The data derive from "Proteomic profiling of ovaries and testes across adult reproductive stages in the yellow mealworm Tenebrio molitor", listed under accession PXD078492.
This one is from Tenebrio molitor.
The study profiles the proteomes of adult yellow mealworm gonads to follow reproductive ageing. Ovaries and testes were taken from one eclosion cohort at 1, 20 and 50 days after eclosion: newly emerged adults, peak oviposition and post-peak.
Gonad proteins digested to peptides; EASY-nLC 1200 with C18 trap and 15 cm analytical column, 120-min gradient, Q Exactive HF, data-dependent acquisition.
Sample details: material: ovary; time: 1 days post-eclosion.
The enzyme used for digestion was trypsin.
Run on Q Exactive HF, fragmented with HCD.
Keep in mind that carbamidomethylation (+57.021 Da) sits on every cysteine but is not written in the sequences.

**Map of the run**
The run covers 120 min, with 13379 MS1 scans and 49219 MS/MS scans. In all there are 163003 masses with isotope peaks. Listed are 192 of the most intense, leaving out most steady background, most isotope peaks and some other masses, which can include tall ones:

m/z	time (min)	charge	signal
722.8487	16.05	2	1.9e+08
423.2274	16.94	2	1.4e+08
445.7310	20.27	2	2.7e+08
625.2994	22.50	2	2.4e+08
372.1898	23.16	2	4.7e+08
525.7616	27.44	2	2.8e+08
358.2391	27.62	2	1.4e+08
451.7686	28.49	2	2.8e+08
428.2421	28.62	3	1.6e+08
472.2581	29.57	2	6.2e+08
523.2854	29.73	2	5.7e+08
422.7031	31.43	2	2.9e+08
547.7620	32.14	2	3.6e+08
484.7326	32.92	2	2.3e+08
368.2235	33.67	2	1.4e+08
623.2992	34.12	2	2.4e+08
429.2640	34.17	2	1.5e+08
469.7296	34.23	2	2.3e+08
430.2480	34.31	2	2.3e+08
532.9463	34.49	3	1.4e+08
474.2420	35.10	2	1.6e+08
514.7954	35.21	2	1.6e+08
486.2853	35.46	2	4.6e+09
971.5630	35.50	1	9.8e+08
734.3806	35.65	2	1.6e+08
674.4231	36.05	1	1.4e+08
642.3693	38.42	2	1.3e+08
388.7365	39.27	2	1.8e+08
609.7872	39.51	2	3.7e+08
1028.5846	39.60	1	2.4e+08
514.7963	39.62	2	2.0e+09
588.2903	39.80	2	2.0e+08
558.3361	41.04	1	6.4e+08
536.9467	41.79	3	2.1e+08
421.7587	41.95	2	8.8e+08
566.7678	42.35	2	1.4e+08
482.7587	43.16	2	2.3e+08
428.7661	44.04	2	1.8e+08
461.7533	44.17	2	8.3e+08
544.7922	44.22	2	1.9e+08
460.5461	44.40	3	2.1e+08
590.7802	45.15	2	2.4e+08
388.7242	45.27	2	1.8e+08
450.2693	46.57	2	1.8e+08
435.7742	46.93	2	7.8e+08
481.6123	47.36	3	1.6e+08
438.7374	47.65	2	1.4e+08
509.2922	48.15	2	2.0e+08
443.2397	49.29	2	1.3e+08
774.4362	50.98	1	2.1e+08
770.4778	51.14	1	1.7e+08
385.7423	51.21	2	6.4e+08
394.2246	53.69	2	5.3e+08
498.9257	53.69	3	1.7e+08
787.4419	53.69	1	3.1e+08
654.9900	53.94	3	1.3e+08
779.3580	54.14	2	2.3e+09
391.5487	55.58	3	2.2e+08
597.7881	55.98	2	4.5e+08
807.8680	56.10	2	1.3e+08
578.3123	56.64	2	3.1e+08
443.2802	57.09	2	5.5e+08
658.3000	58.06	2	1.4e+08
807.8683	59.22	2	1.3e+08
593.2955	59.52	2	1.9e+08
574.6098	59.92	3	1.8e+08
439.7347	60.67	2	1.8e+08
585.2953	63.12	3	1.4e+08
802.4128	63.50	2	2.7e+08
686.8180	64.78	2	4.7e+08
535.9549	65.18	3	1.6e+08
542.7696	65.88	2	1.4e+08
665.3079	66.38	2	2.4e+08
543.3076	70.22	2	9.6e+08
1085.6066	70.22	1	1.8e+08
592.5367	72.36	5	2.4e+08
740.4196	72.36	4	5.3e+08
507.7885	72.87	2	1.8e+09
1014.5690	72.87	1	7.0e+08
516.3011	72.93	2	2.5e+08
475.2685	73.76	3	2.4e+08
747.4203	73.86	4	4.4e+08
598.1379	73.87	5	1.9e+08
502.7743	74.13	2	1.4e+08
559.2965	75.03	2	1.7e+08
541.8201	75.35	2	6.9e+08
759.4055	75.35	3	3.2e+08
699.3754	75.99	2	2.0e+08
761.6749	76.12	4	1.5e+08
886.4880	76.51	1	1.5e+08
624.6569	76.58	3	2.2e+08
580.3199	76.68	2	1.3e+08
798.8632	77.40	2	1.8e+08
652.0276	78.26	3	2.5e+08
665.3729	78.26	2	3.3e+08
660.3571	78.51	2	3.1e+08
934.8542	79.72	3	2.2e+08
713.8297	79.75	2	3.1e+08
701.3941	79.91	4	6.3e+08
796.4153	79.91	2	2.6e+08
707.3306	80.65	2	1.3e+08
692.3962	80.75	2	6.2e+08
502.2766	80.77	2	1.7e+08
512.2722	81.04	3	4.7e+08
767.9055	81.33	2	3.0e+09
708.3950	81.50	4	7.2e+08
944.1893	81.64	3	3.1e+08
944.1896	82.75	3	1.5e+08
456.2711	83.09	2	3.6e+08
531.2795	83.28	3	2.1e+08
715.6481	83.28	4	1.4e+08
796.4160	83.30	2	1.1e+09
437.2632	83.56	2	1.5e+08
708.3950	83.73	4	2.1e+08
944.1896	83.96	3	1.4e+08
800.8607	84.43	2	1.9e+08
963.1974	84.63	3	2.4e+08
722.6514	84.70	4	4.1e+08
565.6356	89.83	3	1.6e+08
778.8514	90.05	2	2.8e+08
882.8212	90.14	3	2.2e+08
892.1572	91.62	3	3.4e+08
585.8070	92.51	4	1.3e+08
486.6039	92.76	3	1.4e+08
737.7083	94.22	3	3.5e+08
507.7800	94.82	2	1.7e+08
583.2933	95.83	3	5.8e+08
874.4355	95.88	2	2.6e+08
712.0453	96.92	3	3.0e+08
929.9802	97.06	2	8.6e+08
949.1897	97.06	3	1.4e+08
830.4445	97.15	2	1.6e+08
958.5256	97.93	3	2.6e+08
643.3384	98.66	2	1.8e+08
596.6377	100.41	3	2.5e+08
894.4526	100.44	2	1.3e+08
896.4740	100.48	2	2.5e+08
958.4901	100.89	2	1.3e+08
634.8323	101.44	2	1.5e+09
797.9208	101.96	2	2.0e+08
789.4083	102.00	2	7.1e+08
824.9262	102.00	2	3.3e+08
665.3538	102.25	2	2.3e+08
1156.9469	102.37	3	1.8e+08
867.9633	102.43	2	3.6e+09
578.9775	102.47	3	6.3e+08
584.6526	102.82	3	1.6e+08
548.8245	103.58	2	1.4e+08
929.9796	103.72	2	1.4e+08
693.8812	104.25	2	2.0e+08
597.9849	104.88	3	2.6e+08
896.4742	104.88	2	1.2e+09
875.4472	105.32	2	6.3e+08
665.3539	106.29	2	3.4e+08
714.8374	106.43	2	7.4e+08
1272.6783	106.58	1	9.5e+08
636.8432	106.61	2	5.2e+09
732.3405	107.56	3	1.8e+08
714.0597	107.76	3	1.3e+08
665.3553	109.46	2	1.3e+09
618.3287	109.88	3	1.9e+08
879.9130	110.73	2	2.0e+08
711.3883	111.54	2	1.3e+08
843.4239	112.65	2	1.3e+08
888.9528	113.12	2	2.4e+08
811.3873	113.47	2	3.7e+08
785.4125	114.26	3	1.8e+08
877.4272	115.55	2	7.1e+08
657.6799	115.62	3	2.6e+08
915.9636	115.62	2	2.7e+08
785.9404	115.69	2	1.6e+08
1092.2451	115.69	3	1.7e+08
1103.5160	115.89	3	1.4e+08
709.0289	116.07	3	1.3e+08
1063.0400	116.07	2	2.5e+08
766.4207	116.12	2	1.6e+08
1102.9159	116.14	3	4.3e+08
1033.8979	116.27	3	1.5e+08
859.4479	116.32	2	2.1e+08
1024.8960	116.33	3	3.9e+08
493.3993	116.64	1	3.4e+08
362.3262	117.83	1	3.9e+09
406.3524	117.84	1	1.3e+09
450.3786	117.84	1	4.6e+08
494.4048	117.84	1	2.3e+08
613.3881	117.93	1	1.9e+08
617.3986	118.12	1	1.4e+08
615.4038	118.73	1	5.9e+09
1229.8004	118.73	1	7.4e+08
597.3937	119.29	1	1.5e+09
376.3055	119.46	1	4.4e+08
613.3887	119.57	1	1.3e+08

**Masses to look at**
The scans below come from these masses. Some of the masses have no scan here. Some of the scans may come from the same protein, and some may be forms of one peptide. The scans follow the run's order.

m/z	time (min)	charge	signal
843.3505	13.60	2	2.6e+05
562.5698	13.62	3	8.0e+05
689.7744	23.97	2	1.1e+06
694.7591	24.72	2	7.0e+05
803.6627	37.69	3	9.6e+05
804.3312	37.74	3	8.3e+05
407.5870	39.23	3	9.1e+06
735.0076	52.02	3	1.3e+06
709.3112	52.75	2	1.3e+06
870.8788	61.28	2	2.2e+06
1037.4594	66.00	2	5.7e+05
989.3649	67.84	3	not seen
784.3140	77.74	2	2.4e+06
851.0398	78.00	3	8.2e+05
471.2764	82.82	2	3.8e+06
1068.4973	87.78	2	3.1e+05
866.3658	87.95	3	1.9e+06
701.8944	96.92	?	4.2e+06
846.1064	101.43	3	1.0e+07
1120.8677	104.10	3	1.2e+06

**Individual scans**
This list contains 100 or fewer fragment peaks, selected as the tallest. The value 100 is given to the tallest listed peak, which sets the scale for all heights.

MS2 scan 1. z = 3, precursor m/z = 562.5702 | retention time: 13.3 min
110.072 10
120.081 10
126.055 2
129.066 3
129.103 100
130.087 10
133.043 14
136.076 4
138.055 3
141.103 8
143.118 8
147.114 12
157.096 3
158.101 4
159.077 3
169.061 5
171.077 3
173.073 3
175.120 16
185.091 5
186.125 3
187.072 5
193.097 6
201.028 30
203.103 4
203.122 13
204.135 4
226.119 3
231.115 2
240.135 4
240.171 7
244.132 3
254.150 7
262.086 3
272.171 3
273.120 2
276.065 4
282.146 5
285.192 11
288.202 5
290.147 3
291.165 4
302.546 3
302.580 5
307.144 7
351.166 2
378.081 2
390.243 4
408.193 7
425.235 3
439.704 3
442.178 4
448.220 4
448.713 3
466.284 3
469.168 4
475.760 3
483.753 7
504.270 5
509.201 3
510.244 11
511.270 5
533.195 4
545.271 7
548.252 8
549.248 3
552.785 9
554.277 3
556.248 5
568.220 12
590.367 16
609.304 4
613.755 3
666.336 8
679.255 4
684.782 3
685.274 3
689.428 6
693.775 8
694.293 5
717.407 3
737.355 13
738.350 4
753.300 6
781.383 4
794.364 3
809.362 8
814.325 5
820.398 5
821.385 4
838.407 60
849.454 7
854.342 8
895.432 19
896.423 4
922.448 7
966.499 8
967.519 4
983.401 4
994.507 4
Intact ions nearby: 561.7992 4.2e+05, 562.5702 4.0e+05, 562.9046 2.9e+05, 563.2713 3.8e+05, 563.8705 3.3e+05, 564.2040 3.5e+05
What each peak is: 129.103 [y1-H2O+] | 130.087 [y1-NH3+] | 133.043 [imm(C(cam))] | 147.114 [y1+] | 159.077 [a2+] | 169.061 [b2-H2O+] | 187.072 [b2+] | 282.146 [b3-H2O+] | 307.144 [y2+] | 408.193 [y3+] | 442.178 [b4-H2O+] | 556.248 [y9++] | 568.220 [y4+] | 613.755 [y10++] | 679.255 [y5-NH3+] | 684.782 [y11-H2O++] | 685.274 [y11-NH3++] | 693.775 [y11++] | 753.300 [y6+] | 814.325 [b7-H2O+] | 854.342 [y7+] | 983.401 [y8+]
Potential peptides:
  EGICDKETGQCTCK (very strong, 99%)

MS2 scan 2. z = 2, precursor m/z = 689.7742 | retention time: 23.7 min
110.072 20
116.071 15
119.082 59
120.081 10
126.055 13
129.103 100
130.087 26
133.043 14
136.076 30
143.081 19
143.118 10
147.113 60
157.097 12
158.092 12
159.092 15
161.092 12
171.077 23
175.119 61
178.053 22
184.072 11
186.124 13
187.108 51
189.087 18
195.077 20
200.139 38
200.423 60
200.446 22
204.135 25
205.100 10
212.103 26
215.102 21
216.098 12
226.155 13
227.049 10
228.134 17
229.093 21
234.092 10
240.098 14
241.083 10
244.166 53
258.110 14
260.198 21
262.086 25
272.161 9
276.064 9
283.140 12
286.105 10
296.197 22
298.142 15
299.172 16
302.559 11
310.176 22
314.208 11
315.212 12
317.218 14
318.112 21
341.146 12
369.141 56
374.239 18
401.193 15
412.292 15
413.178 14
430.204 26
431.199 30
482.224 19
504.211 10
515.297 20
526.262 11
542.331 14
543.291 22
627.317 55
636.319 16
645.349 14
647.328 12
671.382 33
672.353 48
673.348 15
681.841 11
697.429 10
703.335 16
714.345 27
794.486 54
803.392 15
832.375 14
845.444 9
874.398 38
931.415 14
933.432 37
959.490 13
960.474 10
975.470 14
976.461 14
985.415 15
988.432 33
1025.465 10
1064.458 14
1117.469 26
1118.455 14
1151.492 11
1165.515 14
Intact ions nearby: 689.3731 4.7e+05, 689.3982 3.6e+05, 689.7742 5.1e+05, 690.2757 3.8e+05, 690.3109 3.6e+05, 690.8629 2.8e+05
What each peak is: 129.103 [y1-H2O+] | 130.087 [y1-NH3+] | 133.043 [imm(C(cam))] | 136.076 [imm(Y)] | 147.113 [y1+] | 234.092 [a2+] | 262.086 [b2+] | 310.176 [y2+] | 627.317 [y5+] | 714.345 [y6+] | 985.415 [y8-NH3+] | 1117.469 [y9+]
Potential peptides:
  TCDQCSPGYYK (strong, 90%)
Probably co-isolated: DVTMTENENQAK/2 at m/z 690.31, with 215.102 [b2+] | 703.335 [y6+] | 832.375 [y7+] | 933.432 [y8+] | 1165.515 [y10+]

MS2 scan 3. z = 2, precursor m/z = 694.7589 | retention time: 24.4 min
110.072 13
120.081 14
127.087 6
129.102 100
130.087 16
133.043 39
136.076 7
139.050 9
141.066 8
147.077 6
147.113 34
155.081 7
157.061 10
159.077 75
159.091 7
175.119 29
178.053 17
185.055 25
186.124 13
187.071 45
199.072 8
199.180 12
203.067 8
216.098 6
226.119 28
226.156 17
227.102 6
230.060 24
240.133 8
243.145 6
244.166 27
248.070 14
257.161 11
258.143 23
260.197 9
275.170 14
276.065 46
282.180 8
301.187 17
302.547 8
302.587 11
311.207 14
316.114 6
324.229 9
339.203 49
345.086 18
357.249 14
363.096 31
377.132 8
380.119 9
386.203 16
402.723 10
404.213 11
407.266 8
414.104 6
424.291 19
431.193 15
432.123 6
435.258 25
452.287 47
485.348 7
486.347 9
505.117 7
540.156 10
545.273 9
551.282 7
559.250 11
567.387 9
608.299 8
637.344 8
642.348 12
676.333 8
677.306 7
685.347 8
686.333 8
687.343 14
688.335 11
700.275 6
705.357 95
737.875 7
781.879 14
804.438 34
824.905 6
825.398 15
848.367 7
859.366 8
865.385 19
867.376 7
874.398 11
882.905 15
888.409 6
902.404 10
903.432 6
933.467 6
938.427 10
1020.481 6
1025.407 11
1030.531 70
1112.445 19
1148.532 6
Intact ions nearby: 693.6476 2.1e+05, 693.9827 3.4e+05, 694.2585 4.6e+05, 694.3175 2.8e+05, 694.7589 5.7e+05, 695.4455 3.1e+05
What each peak is: 120.081 [imm(F)] | 129.102 [y1-H2O+] | 130.087 [y1-NH3+] | 133.043 [a1+] | 147.113 [y1+] | 248.070 [a2+] | 257.161 [y2-H2O+] | 258.143 [y2-NH3+] | 275.170 [y2+] | 276.065 [b2+] | 345.086 [b3-H2O+] | 363.096 [b3+] | 386.203 [y3-H2O+] | 404.213 [y3+] | 431.193 [internal PGFE] | 505.117 [b4-H2O+] | 551.282 [y4+] | 559.250 [internal PGFEQ] | 608.299 [y5+] | 687.343 [y6-H2O+] | 688.335 [y6-NH3+] | 705.357 [y6+] | 848.367 [y7-NH3+] | 865.385 [y7+] | 1025.407 [y8+] | 1112.445 [y9+]
Potential peptides:
  CDSCCPGFEQK with an M+1 precursor (very strong, 99%)

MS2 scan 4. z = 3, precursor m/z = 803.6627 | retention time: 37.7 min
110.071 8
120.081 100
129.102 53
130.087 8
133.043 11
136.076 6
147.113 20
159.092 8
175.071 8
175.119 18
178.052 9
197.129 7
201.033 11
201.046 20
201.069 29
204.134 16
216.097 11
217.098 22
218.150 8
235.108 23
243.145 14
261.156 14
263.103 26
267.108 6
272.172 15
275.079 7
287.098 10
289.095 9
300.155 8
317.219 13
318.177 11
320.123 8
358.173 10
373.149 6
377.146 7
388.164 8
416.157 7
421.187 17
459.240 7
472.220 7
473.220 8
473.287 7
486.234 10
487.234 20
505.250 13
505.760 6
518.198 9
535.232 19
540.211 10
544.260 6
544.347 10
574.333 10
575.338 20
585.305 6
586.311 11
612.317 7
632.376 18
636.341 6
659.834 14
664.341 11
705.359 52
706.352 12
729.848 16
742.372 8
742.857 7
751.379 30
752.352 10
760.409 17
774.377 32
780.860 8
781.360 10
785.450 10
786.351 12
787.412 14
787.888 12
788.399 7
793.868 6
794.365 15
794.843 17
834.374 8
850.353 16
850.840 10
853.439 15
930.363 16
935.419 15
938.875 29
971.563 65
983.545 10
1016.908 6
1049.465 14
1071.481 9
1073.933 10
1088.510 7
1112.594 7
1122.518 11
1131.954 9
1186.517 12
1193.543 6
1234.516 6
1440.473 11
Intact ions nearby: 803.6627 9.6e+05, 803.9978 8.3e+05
What each peak is: 110.071 [imm(H)] | 120.081 [imm(F)] | 129.102 [y1-H2O+] | 130.087 [y1-NH3+] | 133.043 [imm(C(cam))] | 147.113 [y1+] | 235.108 [a2+] | 243.145 [y2-H2O+] | 261.156 [y2+] | 263.103 [b2+] | 287.098 [internal DGGG] | 300.155 [internal EGI] | 320.123 [b3+] | 377.146 [b4+] | 388.164 [internal VCQ] | 416.157 [b5-H2O+] | 421.187 [y3+] | 518.198 [y4-NH3+] | 535.232 [y4+] | 794.843 [y13++] | 834.374 [y7+] | 850.353 [y14-NH3++] | 930.363 [y15-NH3++] | 935.419 [y8+] | 938.875 [y15++] | 1016.908 [y17++] | 1049.465 [y9+] | 1073.933 [y19++] | 1131.954 [b20++] | 1186.517 [y10+]
Potential peptides:
  FDGGGVCQNCQHNTEGINCNK (very strong, 99%)

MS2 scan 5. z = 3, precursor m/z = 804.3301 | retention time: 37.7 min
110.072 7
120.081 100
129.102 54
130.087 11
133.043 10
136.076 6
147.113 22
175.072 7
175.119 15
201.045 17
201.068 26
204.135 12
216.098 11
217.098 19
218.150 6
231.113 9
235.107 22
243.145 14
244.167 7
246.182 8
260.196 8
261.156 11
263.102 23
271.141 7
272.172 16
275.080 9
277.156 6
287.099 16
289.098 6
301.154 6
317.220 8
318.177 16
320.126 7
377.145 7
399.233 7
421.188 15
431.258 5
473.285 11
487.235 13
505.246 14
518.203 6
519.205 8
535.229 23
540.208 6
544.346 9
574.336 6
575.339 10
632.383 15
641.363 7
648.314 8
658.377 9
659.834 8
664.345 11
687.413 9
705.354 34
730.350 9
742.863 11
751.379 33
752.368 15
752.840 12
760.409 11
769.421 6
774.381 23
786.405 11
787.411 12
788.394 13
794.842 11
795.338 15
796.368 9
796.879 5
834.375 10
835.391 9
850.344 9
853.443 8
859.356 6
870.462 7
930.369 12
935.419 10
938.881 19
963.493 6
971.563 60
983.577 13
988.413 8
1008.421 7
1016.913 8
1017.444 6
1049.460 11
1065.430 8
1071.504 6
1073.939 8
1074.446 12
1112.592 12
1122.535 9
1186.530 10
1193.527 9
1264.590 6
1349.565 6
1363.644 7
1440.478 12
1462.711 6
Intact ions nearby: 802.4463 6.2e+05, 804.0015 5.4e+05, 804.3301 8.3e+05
What each peak is: 110.072 [imm(H)] | 120.081 [imm(F)] | 129.102 [y1-H2O+] | 130.087 [y1-NH3+] | 133.043 [imm(C(cam))] | 147.113 [y1+] | 235.107 [a2+] | 243.145 [y2-H2O+] | 261.156 [y2+] | 263.102 [b2+] | 271.141 [internal GGGV] | 287.099 [internal DGGG] | 320.126 [b3+] | 377.145 [b4+] | 421.188 [y3+] | 518.203 [y4-NH3+] | 519.205 [y4-NH3+ isotope] | 535.229 [y4+] | 648.314 [y5+] | 794.842 [y13++] | 795.338 [y13++ isotope] | 834.375 [y7+] | 850.344 [y14-NH3++] | 930.369 [y15-NH3++] | 935.419 [y8+] | 938.881 [y15++] | 988.413 [y16++] | 1008.421 [y17-NH3++] | 1016.913 [y17++] | 1049.460 [y9+] | 1065.430 [y19-NH3++] | 1073.939 [y19++] | 1074.446 [y19++ isotope] | 1186.530 [y10+]
Potential peptides:
  FDGGGVCQNCQHNTEGINCNK with an M+2 precursor (very strong, 99%)

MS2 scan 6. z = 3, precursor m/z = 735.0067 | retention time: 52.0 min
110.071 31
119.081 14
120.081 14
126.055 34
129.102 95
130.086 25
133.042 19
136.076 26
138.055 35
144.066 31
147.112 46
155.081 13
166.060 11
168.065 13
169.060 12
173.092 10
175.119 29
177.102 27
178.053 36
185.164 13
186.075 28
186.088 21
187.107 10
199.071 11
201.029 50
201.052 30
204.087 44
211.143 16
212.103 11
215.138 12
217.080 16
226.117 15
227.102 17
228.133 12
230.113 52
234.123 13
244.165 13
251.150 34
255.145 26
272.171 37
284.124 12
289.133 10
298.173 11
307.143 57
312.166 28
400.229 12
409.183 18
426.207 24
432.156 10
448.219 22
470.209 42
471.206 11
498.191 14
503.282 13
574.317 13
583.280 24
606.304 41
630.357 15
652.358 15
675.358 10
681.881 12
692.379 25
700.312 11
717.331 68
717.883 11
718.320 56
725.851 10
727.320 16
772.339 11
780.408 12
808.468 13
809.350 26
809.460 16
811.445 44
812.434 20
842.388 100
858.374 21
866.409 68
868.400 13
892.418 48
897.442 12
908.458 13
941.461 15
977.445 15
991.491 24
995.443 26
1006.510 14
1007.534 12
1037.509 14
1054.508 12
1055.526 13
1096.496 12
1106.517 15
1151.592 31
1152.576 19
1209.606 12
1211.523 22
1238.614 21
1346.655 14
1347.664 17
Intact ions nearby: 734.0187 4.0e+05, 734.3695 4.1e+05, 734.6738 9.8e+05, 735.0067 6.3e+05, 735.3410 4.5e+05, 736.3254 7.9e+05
What each peak is: 129.102 [y1-H2O+] | 130.086 [y1-NH3+] | 133.042 [imm(C(cam))] | 136.076 [imm(Y)] | 147.112 [y1+] | 284.124 [internal EGP] | 289.133 [y2-H2O+] | 307.143 [y2+] | 432.156 [internal CGVD] | 470.209 [y3+] | 503.282 [b5+] | 574.317 [b6+] | 583.280 [y4+] | 675.358 [b7+] | 866.409 [y7+] | 892.418 [b9+] | 977.445 [y8-H2O+] | 991.491 [b10+] | 995.443 [y8+] | 1096.496 [y9+] | 1106.517 [b11+] | 1211.523 [y10+]
Potential peptides:
  KTTATATCGVDTEGPELYCK with an M+1 precursor (very strong, 99%)

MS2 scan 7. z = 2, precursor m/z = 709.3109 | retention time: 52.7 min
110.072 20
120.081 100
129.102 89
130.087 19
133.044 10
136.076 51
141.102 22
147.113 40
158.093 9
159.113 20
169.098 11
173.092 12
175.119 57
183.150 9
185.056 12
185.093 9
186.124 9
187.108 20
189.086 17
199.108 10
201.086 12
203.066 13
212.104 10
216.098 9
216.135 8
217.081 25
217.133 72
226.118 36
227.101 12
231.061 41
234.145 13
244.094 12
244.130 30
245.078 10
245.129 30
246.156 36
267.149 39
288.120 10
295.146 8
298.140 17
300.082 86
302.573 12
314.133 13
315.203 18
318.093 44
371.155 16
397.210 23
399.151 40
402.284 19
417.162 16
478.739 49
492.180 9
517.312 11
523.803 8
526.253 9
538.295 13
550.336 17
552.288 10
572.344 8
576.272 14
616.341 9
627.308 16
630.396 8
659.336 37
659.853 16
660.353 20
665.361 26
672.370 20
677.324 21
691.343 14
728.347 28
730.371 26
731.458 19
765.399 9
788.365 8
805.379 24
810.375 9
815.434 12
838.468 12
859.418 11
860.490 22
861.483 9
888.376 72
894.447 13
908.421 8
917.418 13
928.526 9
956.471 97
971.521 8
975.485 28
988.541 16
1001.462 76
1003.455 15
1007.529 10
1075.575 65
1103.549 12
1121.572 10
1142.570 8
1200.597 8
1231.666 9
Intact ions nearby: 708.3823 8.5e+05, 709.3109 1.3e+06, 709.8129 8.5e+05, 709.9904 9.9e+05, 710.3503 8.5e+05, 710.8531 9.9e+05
What each peak is: 129.102 [y1-H2O+] | 130.087 [y1-NH3+] | 133.044 [imm(C(cam))] | 136.076 [imm(Y)] | 147.113 [y1+] | 203.066 [a2+] | 216.135 [y2-H2O+] | 231.061 [b2+] | 234.145 [y2+] | 300.082 [b3-H2O+] | 318.093 [b3+] | 397.210 [y3+] | 399.151 [b4-H2O+] | 417.162 [b4+] | 492.180 [internal CTTE] | 526.253 [y4+] | 728.347 [y6+] | 888.376 [y7+] | 1001.462 [y8+]
Potential peptides:
  DDSVICTTEYSK (very strong, 99%)

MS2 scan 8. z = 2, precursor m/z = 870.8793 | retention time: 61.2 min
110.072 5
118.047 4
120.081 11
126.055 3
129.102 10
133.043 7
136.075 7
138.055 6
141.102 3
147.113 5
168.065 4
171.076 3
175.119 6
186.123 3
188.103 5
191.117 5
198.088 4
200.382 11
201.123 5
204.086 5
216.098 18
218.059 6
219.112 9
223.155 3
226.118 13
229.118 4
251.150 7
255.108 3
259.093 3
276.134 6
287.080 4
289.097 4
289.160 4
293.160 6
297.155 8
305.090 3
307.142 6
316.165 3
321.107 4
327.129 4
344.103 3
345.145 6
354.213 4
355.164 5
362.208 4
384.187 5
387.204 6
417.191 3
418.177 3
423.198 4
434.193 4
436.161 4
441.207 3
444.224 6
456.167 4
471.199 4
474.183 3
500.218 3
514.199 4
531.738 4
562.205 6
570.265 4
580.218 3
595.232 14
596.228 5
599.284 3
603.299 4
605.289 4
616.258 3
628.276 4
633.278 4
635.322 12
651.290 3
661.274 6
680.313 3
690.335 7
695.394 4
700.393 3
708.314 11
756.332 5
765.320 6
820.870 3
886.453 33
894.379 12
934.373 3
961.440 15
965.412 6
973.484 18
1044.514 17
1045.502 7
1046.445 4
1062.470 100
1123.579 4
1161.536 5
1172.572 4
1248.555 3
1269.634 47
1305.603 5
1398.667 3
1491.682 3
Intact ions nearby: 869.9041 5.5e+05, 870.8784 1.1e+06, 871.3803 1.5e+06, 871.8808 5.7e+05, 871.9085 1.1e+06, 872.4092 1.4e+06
What each peak is: 120.081 [imm(F)] | 129.102 [y1-H2O+] | 133.043 [imm(C(cam))] | 147.113 [y1+] | 191.117 [a2+] | 219.112 [b2+] | 226.118 [internal PAG] | 276.134 [b3+] | 287.080 [internal CGS-H2O] | 289.097 [internal AGC] | 305.090 [internal CGS] | 307.142 [y2+] | 417.191 [y3-H2O+] | 418.177 [y3-NH3+] | 436.161 [b4+] | 531.738 [y9++] | 562.205 [b6-H2O+] | 580.218 [b6+] | 595.232 [y4+] | 628.276 [internal PAGELC] | 661.274 [b7-H2O+] | 708.314 [y5+] | 894.379 [y7+] | 965.412 [y8+] | 1062.470 [y9+] | 1161.536 [y10+]
Potential peptides:
  FAGCGSVPAGELCQCK (very strong, 99%)

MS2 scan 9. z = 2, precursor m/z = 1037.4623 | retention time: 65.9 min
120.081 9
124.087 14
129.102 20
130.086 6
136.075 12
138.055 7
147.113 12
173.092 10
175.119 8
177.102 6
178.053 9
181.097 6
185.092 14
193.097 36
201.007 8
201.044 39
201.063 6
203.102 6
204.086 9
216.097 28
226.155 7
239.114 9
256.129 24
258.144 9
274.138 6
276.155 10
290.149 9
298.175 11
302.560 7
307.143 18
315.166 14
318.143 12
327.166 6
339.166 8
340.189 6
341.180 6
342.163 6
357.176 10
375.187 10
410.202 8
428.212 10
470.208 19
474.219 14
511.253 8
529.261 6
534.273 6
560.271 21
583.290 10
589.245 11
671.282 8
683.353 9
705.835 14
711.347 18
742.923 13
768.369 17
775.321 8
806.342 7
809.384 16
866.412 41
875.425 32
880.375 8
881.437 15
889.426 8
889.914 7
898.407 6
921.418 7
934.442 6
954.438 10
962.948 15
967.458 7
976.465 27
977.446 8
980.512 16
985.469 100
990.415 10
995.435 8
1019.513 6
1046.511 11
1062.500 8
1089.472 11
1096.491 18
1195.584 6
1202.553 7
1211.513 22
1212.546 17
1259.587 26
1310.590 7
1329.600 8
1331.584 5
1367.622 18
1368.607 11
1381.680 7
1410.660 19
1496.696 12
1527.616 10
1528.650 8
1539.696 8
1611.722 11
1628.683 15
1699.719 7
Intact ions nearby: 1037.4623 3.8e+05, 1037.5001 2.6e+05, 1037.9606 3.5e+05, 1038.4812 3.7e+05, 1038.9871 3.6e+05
What each peak is: 129.102 [y1-H2O+] | 130.086 [y1-NH3+] | 136.075 [imm(Y)] | 147.113 [y1+] | 185.092 [b2-H2O+] | 203.102 [b2+] | 256.129 [b3-H2O+] | 274.138 [b3+] | 307.143 [y2+] | 340.189 [internal PEL] | 357.176 [b4-H2O+] | 375.187 [b4+] | 428.212 [b5-H2O+] | 470.208 [y3+] | 529.261 [b6-H2O+] | 583.290 [y4+] | 806.342 [y14-NH3++] | 809.384 [y6+] | 866.412 [y7+] | 977.446 [y8-H2O+] | 995.435 [y8+] | 1096.491 [y9+] | 1211.513 [y10+] | 1310.590 [y11+] | 1367.622 [y12+] | 1527.616 [y13+] | 1628.683 [y14+] | 1699.719 [y15+]
Potential peptides:
  TTATATCGVDTEGPELYCK (very strong, 99%)

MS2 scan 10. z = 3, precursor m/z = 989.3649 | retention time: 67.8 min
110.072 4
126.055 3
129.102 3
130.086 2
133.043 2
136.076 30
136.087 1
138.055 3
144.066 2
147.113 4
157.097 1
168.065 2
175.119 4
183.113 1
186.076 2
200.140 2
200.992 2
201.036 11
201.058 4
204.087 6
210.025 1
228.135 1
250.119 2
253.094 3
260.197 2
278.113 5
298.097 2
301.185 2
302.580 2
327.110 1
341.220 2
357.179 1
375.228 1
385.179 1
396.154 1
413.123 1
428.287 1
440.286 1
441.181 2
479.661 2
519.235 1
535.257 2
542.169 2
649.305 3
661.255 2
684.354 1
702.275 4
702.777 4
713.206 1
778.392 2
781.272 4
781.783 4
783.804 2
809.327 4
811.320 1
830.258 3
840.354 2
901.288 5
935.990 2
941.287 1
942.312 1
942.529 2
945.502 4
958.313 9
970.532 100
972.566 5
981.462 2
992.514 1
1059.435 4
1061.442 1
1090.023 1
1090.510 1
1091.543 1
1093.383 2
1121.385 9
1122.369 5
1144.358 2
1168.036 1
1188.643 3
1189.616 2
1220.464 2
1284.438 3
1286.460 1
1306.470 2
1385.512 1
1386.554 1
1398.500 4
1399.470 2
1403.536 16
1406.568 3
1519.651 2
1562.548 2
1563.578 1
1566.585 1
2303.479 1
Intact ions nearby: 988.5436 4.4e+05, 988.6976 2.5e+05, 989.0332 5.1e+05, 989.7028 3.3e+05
What each peak is: 110.072 [imm(H)] | 129.102 [y1-H2O+] | 130.086 [y1-NH3+] | 133.043 [imm(C(cam))] | 136.076 [imm(Y)] | 147.113 [y1+] | 260.197 [y2+] | 298.097 [b2+] | 375.228 [y3+] | 413.123 [b3+] | 441.181 [internal YYN] | 479.661 [b8++] | 535.257 [y4+] | 542.169 [b4+] | 649.305 [y5+] | 702.275 [y11++] | 702.777 [y11++ isotope] | 781.272 [b12++] | 783.804 [y12++] | 809.327 [y6+] | 830.258 [b6+] | 901.288 [b7+] | 941.287 [b8-NH3+] | 958.313 [b8+] | 1059.435 [y8+] | 1093.383 [a9+] | 1121.385 [b9+] | 1284.438 [b10+] | 1306.470 [y10+] | 1385.512 [y11-H2O+] | 1398.500 [b11+] | 1403.536 [y11+] | 1566.585 [y12+]
Potential peptides:
  HCDECQAGYYNYPSCSYCNCDIK with an M+2 precursor (strong, 90%)
  HCDECQAGYYN[Deamidated]YPSCSYCNCDIK with an M+1 precursor (very weak, 10%)

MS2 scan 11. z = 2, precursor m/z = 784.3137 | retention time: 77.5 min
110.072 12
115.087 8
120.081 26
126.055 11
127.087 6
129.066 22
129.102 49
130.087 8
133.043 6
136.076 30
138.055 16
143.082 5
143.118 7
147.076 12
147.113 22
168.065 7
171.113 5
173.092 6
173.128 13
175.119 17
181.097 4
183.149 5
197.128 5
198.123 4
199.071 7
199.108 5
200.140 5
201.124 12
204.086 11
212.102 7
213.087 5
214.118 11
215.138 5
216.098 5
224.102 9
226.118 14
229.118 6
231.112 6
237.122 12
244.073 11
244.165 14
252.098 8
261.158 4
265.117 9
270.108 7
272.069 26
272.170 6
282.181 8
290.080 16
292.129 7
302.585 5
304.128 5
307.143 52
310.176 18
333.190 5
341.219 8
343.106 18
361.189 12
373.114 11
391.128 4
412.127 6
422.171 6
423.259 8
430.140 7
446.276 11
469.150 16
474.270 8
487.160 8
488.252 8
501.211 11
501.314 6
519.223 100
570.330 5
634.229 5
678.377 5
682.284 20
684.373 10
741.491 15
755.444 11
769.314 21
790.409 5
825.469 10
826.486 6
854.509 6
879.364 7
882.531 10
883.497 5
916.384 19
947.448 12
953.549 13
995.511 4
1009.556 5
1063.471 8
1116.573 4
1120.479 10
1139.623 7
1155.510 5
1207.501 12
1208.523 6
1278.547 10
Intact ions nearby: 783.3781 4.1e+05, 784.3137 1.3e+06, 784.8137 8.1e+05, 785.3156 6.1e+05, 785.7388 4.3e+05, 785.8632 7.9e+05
What each peak is: 120.081 [imm(F)] | 129.102 [y1-H2O+] | 130.087 [y1-NH3+] | 133.043 [imm(C(cam))] | 136.076 [imm(Y)] | 147.113 [y1+] | 216.098 [internal ASG] | 272.069 [b2-H2O+] | 290.080 [b2+] | 292.129 [internal SGF] | 307.143 [y2+] | 343.106 [b3-H2O+] | 422.171 [y3+] | 430.140 [b4-H2O+] | 487.160 [b5-H2O+] | 501.211 [y4-H2O+] | 519.223 [y4+] | 634.229 [b6-H2O+] | 682.284 [y5+] | 769.314 [y6+] | 916.384 [y7+] | 1120.479 [y9+] | 1207.501 [y10+] | 1278.547 [y11+]
Potential peptides:
  ECASGFFSYPDCK (very strong, 99%)

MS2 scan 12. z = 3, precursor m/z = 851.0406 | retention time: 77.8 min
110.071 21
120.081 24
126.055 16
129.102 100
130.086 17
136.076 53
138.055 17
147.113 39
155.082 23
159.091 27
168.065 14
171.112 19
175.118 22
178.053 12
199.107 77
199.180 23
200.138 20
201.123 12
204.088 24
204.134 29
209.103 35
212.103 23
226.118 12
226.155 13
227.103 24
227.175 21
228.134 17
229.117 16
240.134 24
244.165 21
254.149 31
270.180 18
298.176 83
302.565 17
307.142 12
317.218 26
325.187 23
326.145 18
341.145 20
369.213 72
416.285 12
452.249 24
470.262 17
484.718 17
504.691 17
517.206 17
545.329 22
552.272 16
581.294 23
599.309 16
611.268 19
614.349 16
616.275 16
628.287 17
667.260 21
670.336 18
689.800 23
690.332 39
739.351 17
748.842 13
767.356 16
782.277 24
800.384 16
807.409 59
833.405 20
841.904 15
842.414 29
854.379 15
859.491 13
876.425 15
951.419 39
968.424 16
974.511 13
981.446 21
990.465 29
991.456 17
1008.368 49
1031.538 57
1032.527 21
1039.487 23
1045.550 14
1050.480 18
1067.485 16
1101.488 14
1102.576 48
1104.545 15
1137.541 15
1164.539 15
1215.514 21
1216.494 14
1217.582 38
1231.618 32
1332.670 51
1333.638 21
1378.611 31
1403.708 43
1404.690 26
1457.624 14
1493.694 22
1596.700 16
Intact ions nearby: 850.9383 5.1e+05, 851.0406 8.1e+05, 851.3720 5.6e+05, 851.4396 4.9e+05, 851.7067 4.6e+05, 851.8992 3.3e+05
What each peak is: 129.102 [y1-H2O+] | 130.086 [y1-NH3+] | 136.076 [imm(Y)] | 147.113 [y1+] | 159.091 [imm(W)] | 307.142 [y2+] | 504.691 [y8++] | 552.272 [b8++] | 667.260 [y11++] | 690.332 [b5+] | 782.277 [y6+] | 876.425 [b6+] | 990.465 [b7+] | 1008.368 [y8+] | 1217.582 [b9+]
Potential peptides:
  CRPLYWNLNPNNPEGCEECK with an M+1 precursor (strong, 90%)

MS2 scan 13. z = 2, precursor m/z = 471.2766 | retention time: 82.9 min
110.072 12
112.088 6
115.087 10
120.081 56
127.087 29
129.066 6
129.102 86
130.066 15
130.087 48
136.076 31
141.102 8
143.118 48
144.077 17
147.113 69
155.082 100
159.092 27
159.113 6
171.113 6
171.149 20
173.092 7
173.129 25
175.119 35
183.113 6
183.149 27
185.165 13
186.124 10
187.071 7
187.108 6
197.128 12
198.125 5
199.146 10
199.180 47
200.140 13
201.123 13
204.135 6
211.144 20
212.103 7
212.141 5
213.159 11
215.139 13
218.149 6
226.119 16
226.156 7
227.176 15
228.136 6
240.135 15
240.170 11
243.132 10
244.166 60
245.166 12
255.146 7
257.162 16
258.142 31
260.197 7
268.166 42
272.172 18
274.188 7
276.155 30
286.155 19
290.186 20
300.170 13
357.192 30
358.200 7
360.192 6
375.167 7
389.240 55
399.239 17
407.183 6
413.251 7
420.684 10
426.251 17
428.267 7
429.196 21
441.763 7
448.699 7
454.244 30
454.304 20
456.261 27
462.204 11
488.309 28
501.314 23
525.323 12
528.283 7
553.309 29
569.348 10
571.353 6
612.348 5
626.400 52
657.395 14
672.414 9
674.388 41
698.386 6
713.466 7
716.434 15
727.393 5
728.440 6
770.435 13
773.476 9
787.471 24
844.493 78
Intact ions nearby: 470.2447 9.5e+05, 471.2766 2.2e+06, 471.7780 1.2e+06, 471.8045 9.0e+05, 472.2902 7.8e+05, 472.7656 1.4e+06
What each peak is: 127.087 [a2+] | 129.102 [y1-H2O+] | 130.087 [y1-NH3+] | 147.113 [y1+] | 155.082 [b2+] | 159.092 [imm(W)] | 240.170 [a3+] | 258.142 [y2-H2O+] | 268.166 [b3+] | 276.155 [y2+] | 357.192 [internal GLW] | 389.240 [y3+] | 399.239 [internal LWV] | 426.251 [a4+] | 454.244 [b4+] | 456.261 [internal GLWV] | 488.309 [y4+] | 525.323 [a5+] | 528.283 [internal WVLE] | 553.309 [b5+] | 674.388 [y5+] | 787.471 [y6+] | 844.493 [y7+]
Potential peptides:
  PGLWVLEK (very strong, 99%)

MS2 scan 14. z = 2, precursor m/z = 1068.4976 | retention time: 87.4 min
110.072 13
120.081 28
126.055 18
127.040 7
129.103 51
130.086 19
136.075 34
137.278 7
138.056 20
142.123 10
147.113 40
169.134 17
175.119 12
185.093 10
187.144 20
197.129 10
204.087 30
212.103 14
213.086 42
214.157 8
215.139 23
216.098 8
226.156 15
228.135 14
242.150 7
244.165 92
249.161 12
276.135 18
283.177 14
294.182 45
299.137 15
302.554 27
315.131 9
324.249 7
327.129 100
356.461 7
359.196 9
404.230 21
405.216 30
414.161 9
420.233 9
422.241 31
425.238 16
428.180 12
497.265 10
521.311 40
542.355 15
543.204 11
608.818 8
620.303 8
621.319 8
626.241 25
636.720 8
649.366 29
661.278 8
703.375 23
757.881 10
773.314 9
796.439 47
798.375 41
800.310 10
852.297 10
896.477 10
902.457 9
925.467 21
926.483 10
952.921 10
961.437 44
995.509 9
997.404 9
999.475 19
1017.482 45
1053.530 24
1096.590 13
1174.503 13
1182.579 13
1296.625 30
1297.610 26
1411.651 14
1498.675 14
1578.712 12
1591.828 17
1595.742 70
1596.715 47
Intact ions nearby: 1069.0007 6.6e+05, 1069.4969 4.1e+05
What each peak is: 120.081 [imm(F)] | 129.103 [y1-H2O+] | 130.086 [y1-NH3+] | 147.113 [y1+] | 187.144 [a2+] | 197.129 [b2-H2O+] | 215.139 [b2+] | 294.182 [y2+] | 299.137 [internal NPS] | 327.129 [internal PDN] | 404.230 [y3-H2O+] | 405.216 [y3-NH3+] | 414.161 [internal DNPS] | 422.241 [y3+] | 428.180 [internal TPDN] | 521.311 [y4+] | 543.204 [internal PSDNE] | 620.303 [b6-H2O+] | 626.241 [internal PDNPSD] | 649.366 [y5+] | 796.439 [y6+] | 798.375 [y13++] | 925.467 [y7+] | 952.921 [y16-NH3++] | 961.437 [y16++] | 1053.530 [y8+] | 1182.579 [y9+] | 1296.625 [y10+] | 1411.651 [y11+] | 1498.675 [y12+] | 1578.712 [y13-NH3+] | 1595.742 [y13+]
Potential peptides:
  ITPDNPSDNEQEFQVQFK (very strong, 99%)

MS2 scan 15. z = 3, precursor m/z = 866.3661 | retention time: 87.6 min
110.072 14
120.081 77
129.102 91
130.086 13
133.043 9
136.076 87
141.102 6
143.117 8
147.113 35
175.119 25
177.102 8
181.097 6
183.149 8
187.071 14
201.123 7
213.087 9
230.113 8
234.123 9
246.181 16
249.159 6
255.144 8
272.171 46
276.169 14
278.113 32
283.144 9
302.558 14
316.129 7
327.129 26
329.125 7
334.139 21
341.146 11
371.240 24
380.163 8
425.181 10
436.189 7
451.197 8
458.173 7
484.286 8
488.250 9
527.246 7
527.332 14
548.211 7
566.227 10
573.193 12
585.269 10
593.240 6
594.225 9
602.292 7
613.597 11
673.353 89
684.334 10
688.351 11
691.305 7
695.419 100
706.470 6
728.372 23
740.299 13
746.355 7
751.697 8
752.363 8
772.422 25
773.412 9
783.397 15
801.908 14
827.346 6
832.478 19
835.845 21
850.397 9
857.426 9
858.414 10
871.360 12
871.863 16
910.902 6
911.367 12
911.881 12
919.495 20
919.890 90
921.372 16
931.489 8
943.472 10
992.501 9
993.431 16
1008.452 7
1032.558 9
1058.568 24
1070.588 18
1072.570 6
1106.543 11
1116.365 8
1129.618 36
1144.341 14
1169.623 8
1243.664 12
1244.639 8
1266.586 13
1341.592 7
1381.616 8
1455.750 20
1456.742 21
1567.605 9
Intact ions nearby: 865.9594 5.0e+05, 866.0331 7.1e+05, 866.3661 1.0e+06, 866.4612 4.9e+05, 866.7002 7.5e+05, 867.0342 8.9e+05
What each peak is: 110.072 [imm(H)] | 120.081 [imm(F)] | 133.043 [imm(C(cam))] | 136.076 [imm(Y)] | 175.119 [y1+] | 187.071 [b2+] | 255.144 [y2-NH3+] | 272.171 [y2+] | 278.113 [internal YN] | 316.129 [b3-H2O+] | 329.125 [internal PAC] | 334.139 [b3+] | 371.240 [y3+] | 425.181 [internal FYN] | 458.173 [internal PACE] | 488.250 [y9-NH3++] | 527.332 [y5+] | 573.193 [internal PACED] | 593.240 [b5-H2O+] | 594.225 [b5-NH3+] | 691.305 [y12++] | 695.419 [y7+] | 740.299 [b6-H2O+] | 832.478 [y8+] | 835.845 [y14++] | 871.360 [y15++] | 871.863 [y15++ isotope] | 911.367 [y16-NH3++] | 919.890 [y16++] | 992.501 [y9+] | 993.431 [y17++] | 1106.543 [y10+] | 1266.586 [y11+] | 1381.616 [y12+]
Potential peptides:
  EGFYNFPACEDCNCHPAGVVPR with an M+1 precursor (very strong, 99%)

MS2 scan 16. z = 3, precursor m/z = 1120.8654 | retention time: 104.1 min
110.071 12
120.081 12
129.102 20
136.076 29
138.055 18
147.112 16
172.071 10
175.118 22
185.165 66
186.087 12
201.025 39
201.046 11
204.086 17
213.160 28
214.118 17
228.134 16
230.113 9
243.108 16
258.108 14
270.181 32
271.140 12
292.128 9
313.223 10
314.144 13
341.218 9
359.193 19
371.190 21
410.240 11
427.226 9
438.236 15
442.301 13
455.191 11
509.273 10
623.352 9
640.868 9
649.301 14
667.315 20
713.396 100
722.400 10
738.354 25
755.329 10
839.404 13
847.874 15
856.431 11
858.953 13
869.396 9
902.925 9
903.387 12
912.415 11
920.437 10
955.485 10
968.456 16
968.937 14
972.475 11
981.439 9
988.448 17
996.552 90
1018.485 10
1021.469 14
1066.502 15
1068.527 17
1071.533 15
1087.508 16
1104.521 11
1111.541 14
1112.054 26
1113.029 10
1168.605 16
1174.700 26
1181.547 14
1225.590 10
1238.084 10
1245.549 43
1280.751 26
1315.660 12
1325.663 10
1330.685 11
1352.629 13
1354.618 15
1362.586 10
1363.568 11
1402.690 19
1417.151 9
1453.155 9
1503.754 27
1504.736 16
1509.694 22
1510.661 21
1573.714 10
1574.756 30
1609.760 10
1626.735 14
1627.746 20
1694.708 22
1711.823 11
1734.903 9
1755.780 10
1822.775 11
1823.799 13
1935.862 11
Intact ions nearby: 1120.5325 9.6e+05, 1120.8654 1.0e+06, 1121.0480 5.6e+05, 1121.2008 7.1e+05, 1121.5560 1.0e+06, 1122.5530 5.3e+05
What each peak is: 120.081 [imm(F)] | 129.102 [y1-H2O+] | 147.112 [y1+] | 185.165 [a2+] | 213.160 [b2+] | 228.134 [internal VGA] | 243.108 [internal GAN] | 270.181 [b3+] | 313.223 [a4+] | 314.144 [internal QGQ] | 341.218 [b4+] | 359.193 [y3+] | 427.226 [internal NVNV] | 438.236 [b5-NH3+] | 509.273 [b6-NH3+] | 713.396 [y6+] | 755.329 [y12++] | 847.874 [y14++] | 903.387 [y15-NH3++] | 968.456 [y16++] | 988.448 [y8+] | 1066.502 [y18-NH3++] | 1087.508 [y9+] | 1111.541 [b11+] | 1181.547 [y20++] | 1238.084 [y21++] | 1352.629 [y23++] | 1362.586 [y11+] | 1417.151 [y24++] | 1509.694 [y26++] | 1573.714 [y28++] | 1694.708 [y14+] | 1822.775 [y15+] | 1935.862 [y16+]
Potential peptides:
  LVGANAENDLNVNVIQGQFCDVCDPTRPDK with an M+2 precursor (very strong, 99%)

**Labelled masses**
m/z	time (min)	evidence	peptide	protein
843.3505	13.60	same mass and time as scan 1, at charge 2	EGICDKETGQCTCK	Laminin subunit alpha (A0A8J6HHA1)
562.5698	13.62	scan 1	EGICDKETGQCTCK	Laminin subunit alpha (A0A8J6HHA1)
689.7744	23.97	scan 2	TCDQCSPGYYK	Laminin subunit alpha (A0A8J6HHA1)
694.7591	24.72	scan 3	CDSCCPGFEQK with an M+1 precursor	Laminin subunit alpha (A0A8J6HHA1)
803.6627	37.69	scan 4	FDGGGVCQNCQHNTEGINCNK	Laminin subunit alpha (A0A8J6HHA1)
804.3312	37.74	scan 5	FDGGGVCQNCQHNTEGINCNK with an M+2 precursor	Laminin subunit alpha (A0A8J6HHA1)
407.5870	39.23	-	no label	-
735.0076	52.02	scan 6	KTTATATCGVDTEGPELYCK with an M+1 precursor	Laminin subunit alpha (A0A8J6HHA1)
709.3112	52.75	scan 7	DDSVICTTEYSK	Laminin subunit alpha (A0A8J6HHA1)
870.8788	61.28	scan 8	FAGCGSVPAGELCQCK	Laminin subunit alpha (A0A8J6HHA1)
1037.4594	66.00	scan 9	TTATATCGVDTEGPELYCK	Laminin subunit alpha (A0A8J6HHA1)
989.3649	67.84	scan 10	HCDECQAGYYNYPSCSYCNCDIK with an M+2 precursor	Laminin subunit alpha (A0A8J6HHA1)
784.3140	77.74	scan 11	ECASGFFSYPDCK	Laminin subunit alpha (A0A8J6HHA1)
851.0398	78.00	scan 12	CRPLYWNLNPNNPEGCEECK with an M+1 precursor	Laminin subunit alpha (A0A8J6HHA1)
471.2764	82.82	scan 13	PGLWVLEK	Laminin subunit alpha (A0A8J6HHA1)
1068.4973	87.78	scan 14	ITPDNPSDNEQEFQVQFK	Laminin subunit alpha (A0A8J6HHA1)
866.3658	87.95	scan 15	EGFYNFPACEDCNCHPAGVVPR with an M+1 precursor	Laminin subunit alpha (A0A8J6HHA1)
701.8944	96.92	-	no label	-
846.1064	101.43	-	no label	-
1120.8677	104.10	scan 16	LVGANAENDLNVNVIQGQFCDVCDPTRPDK with an M+2 precursor	Laminin subunit alpha (A0A8J6HHA1)

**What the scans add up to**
- Scans 1, 2, 3, 4, 5, 6, 7, 8, 9, 10, 11, 12, 13, 14, 15 and 16: 15 peptides of Laminin subunit alpha (GEV33_008053, A0A8J6HHA1). These scans cover residues 92-141, 195-202, 238-249, 361-371, 415-435, 534-546, 577-599, 603-616, 668-678, 719-756, 767-786 and 957-974 of its 2384 residues.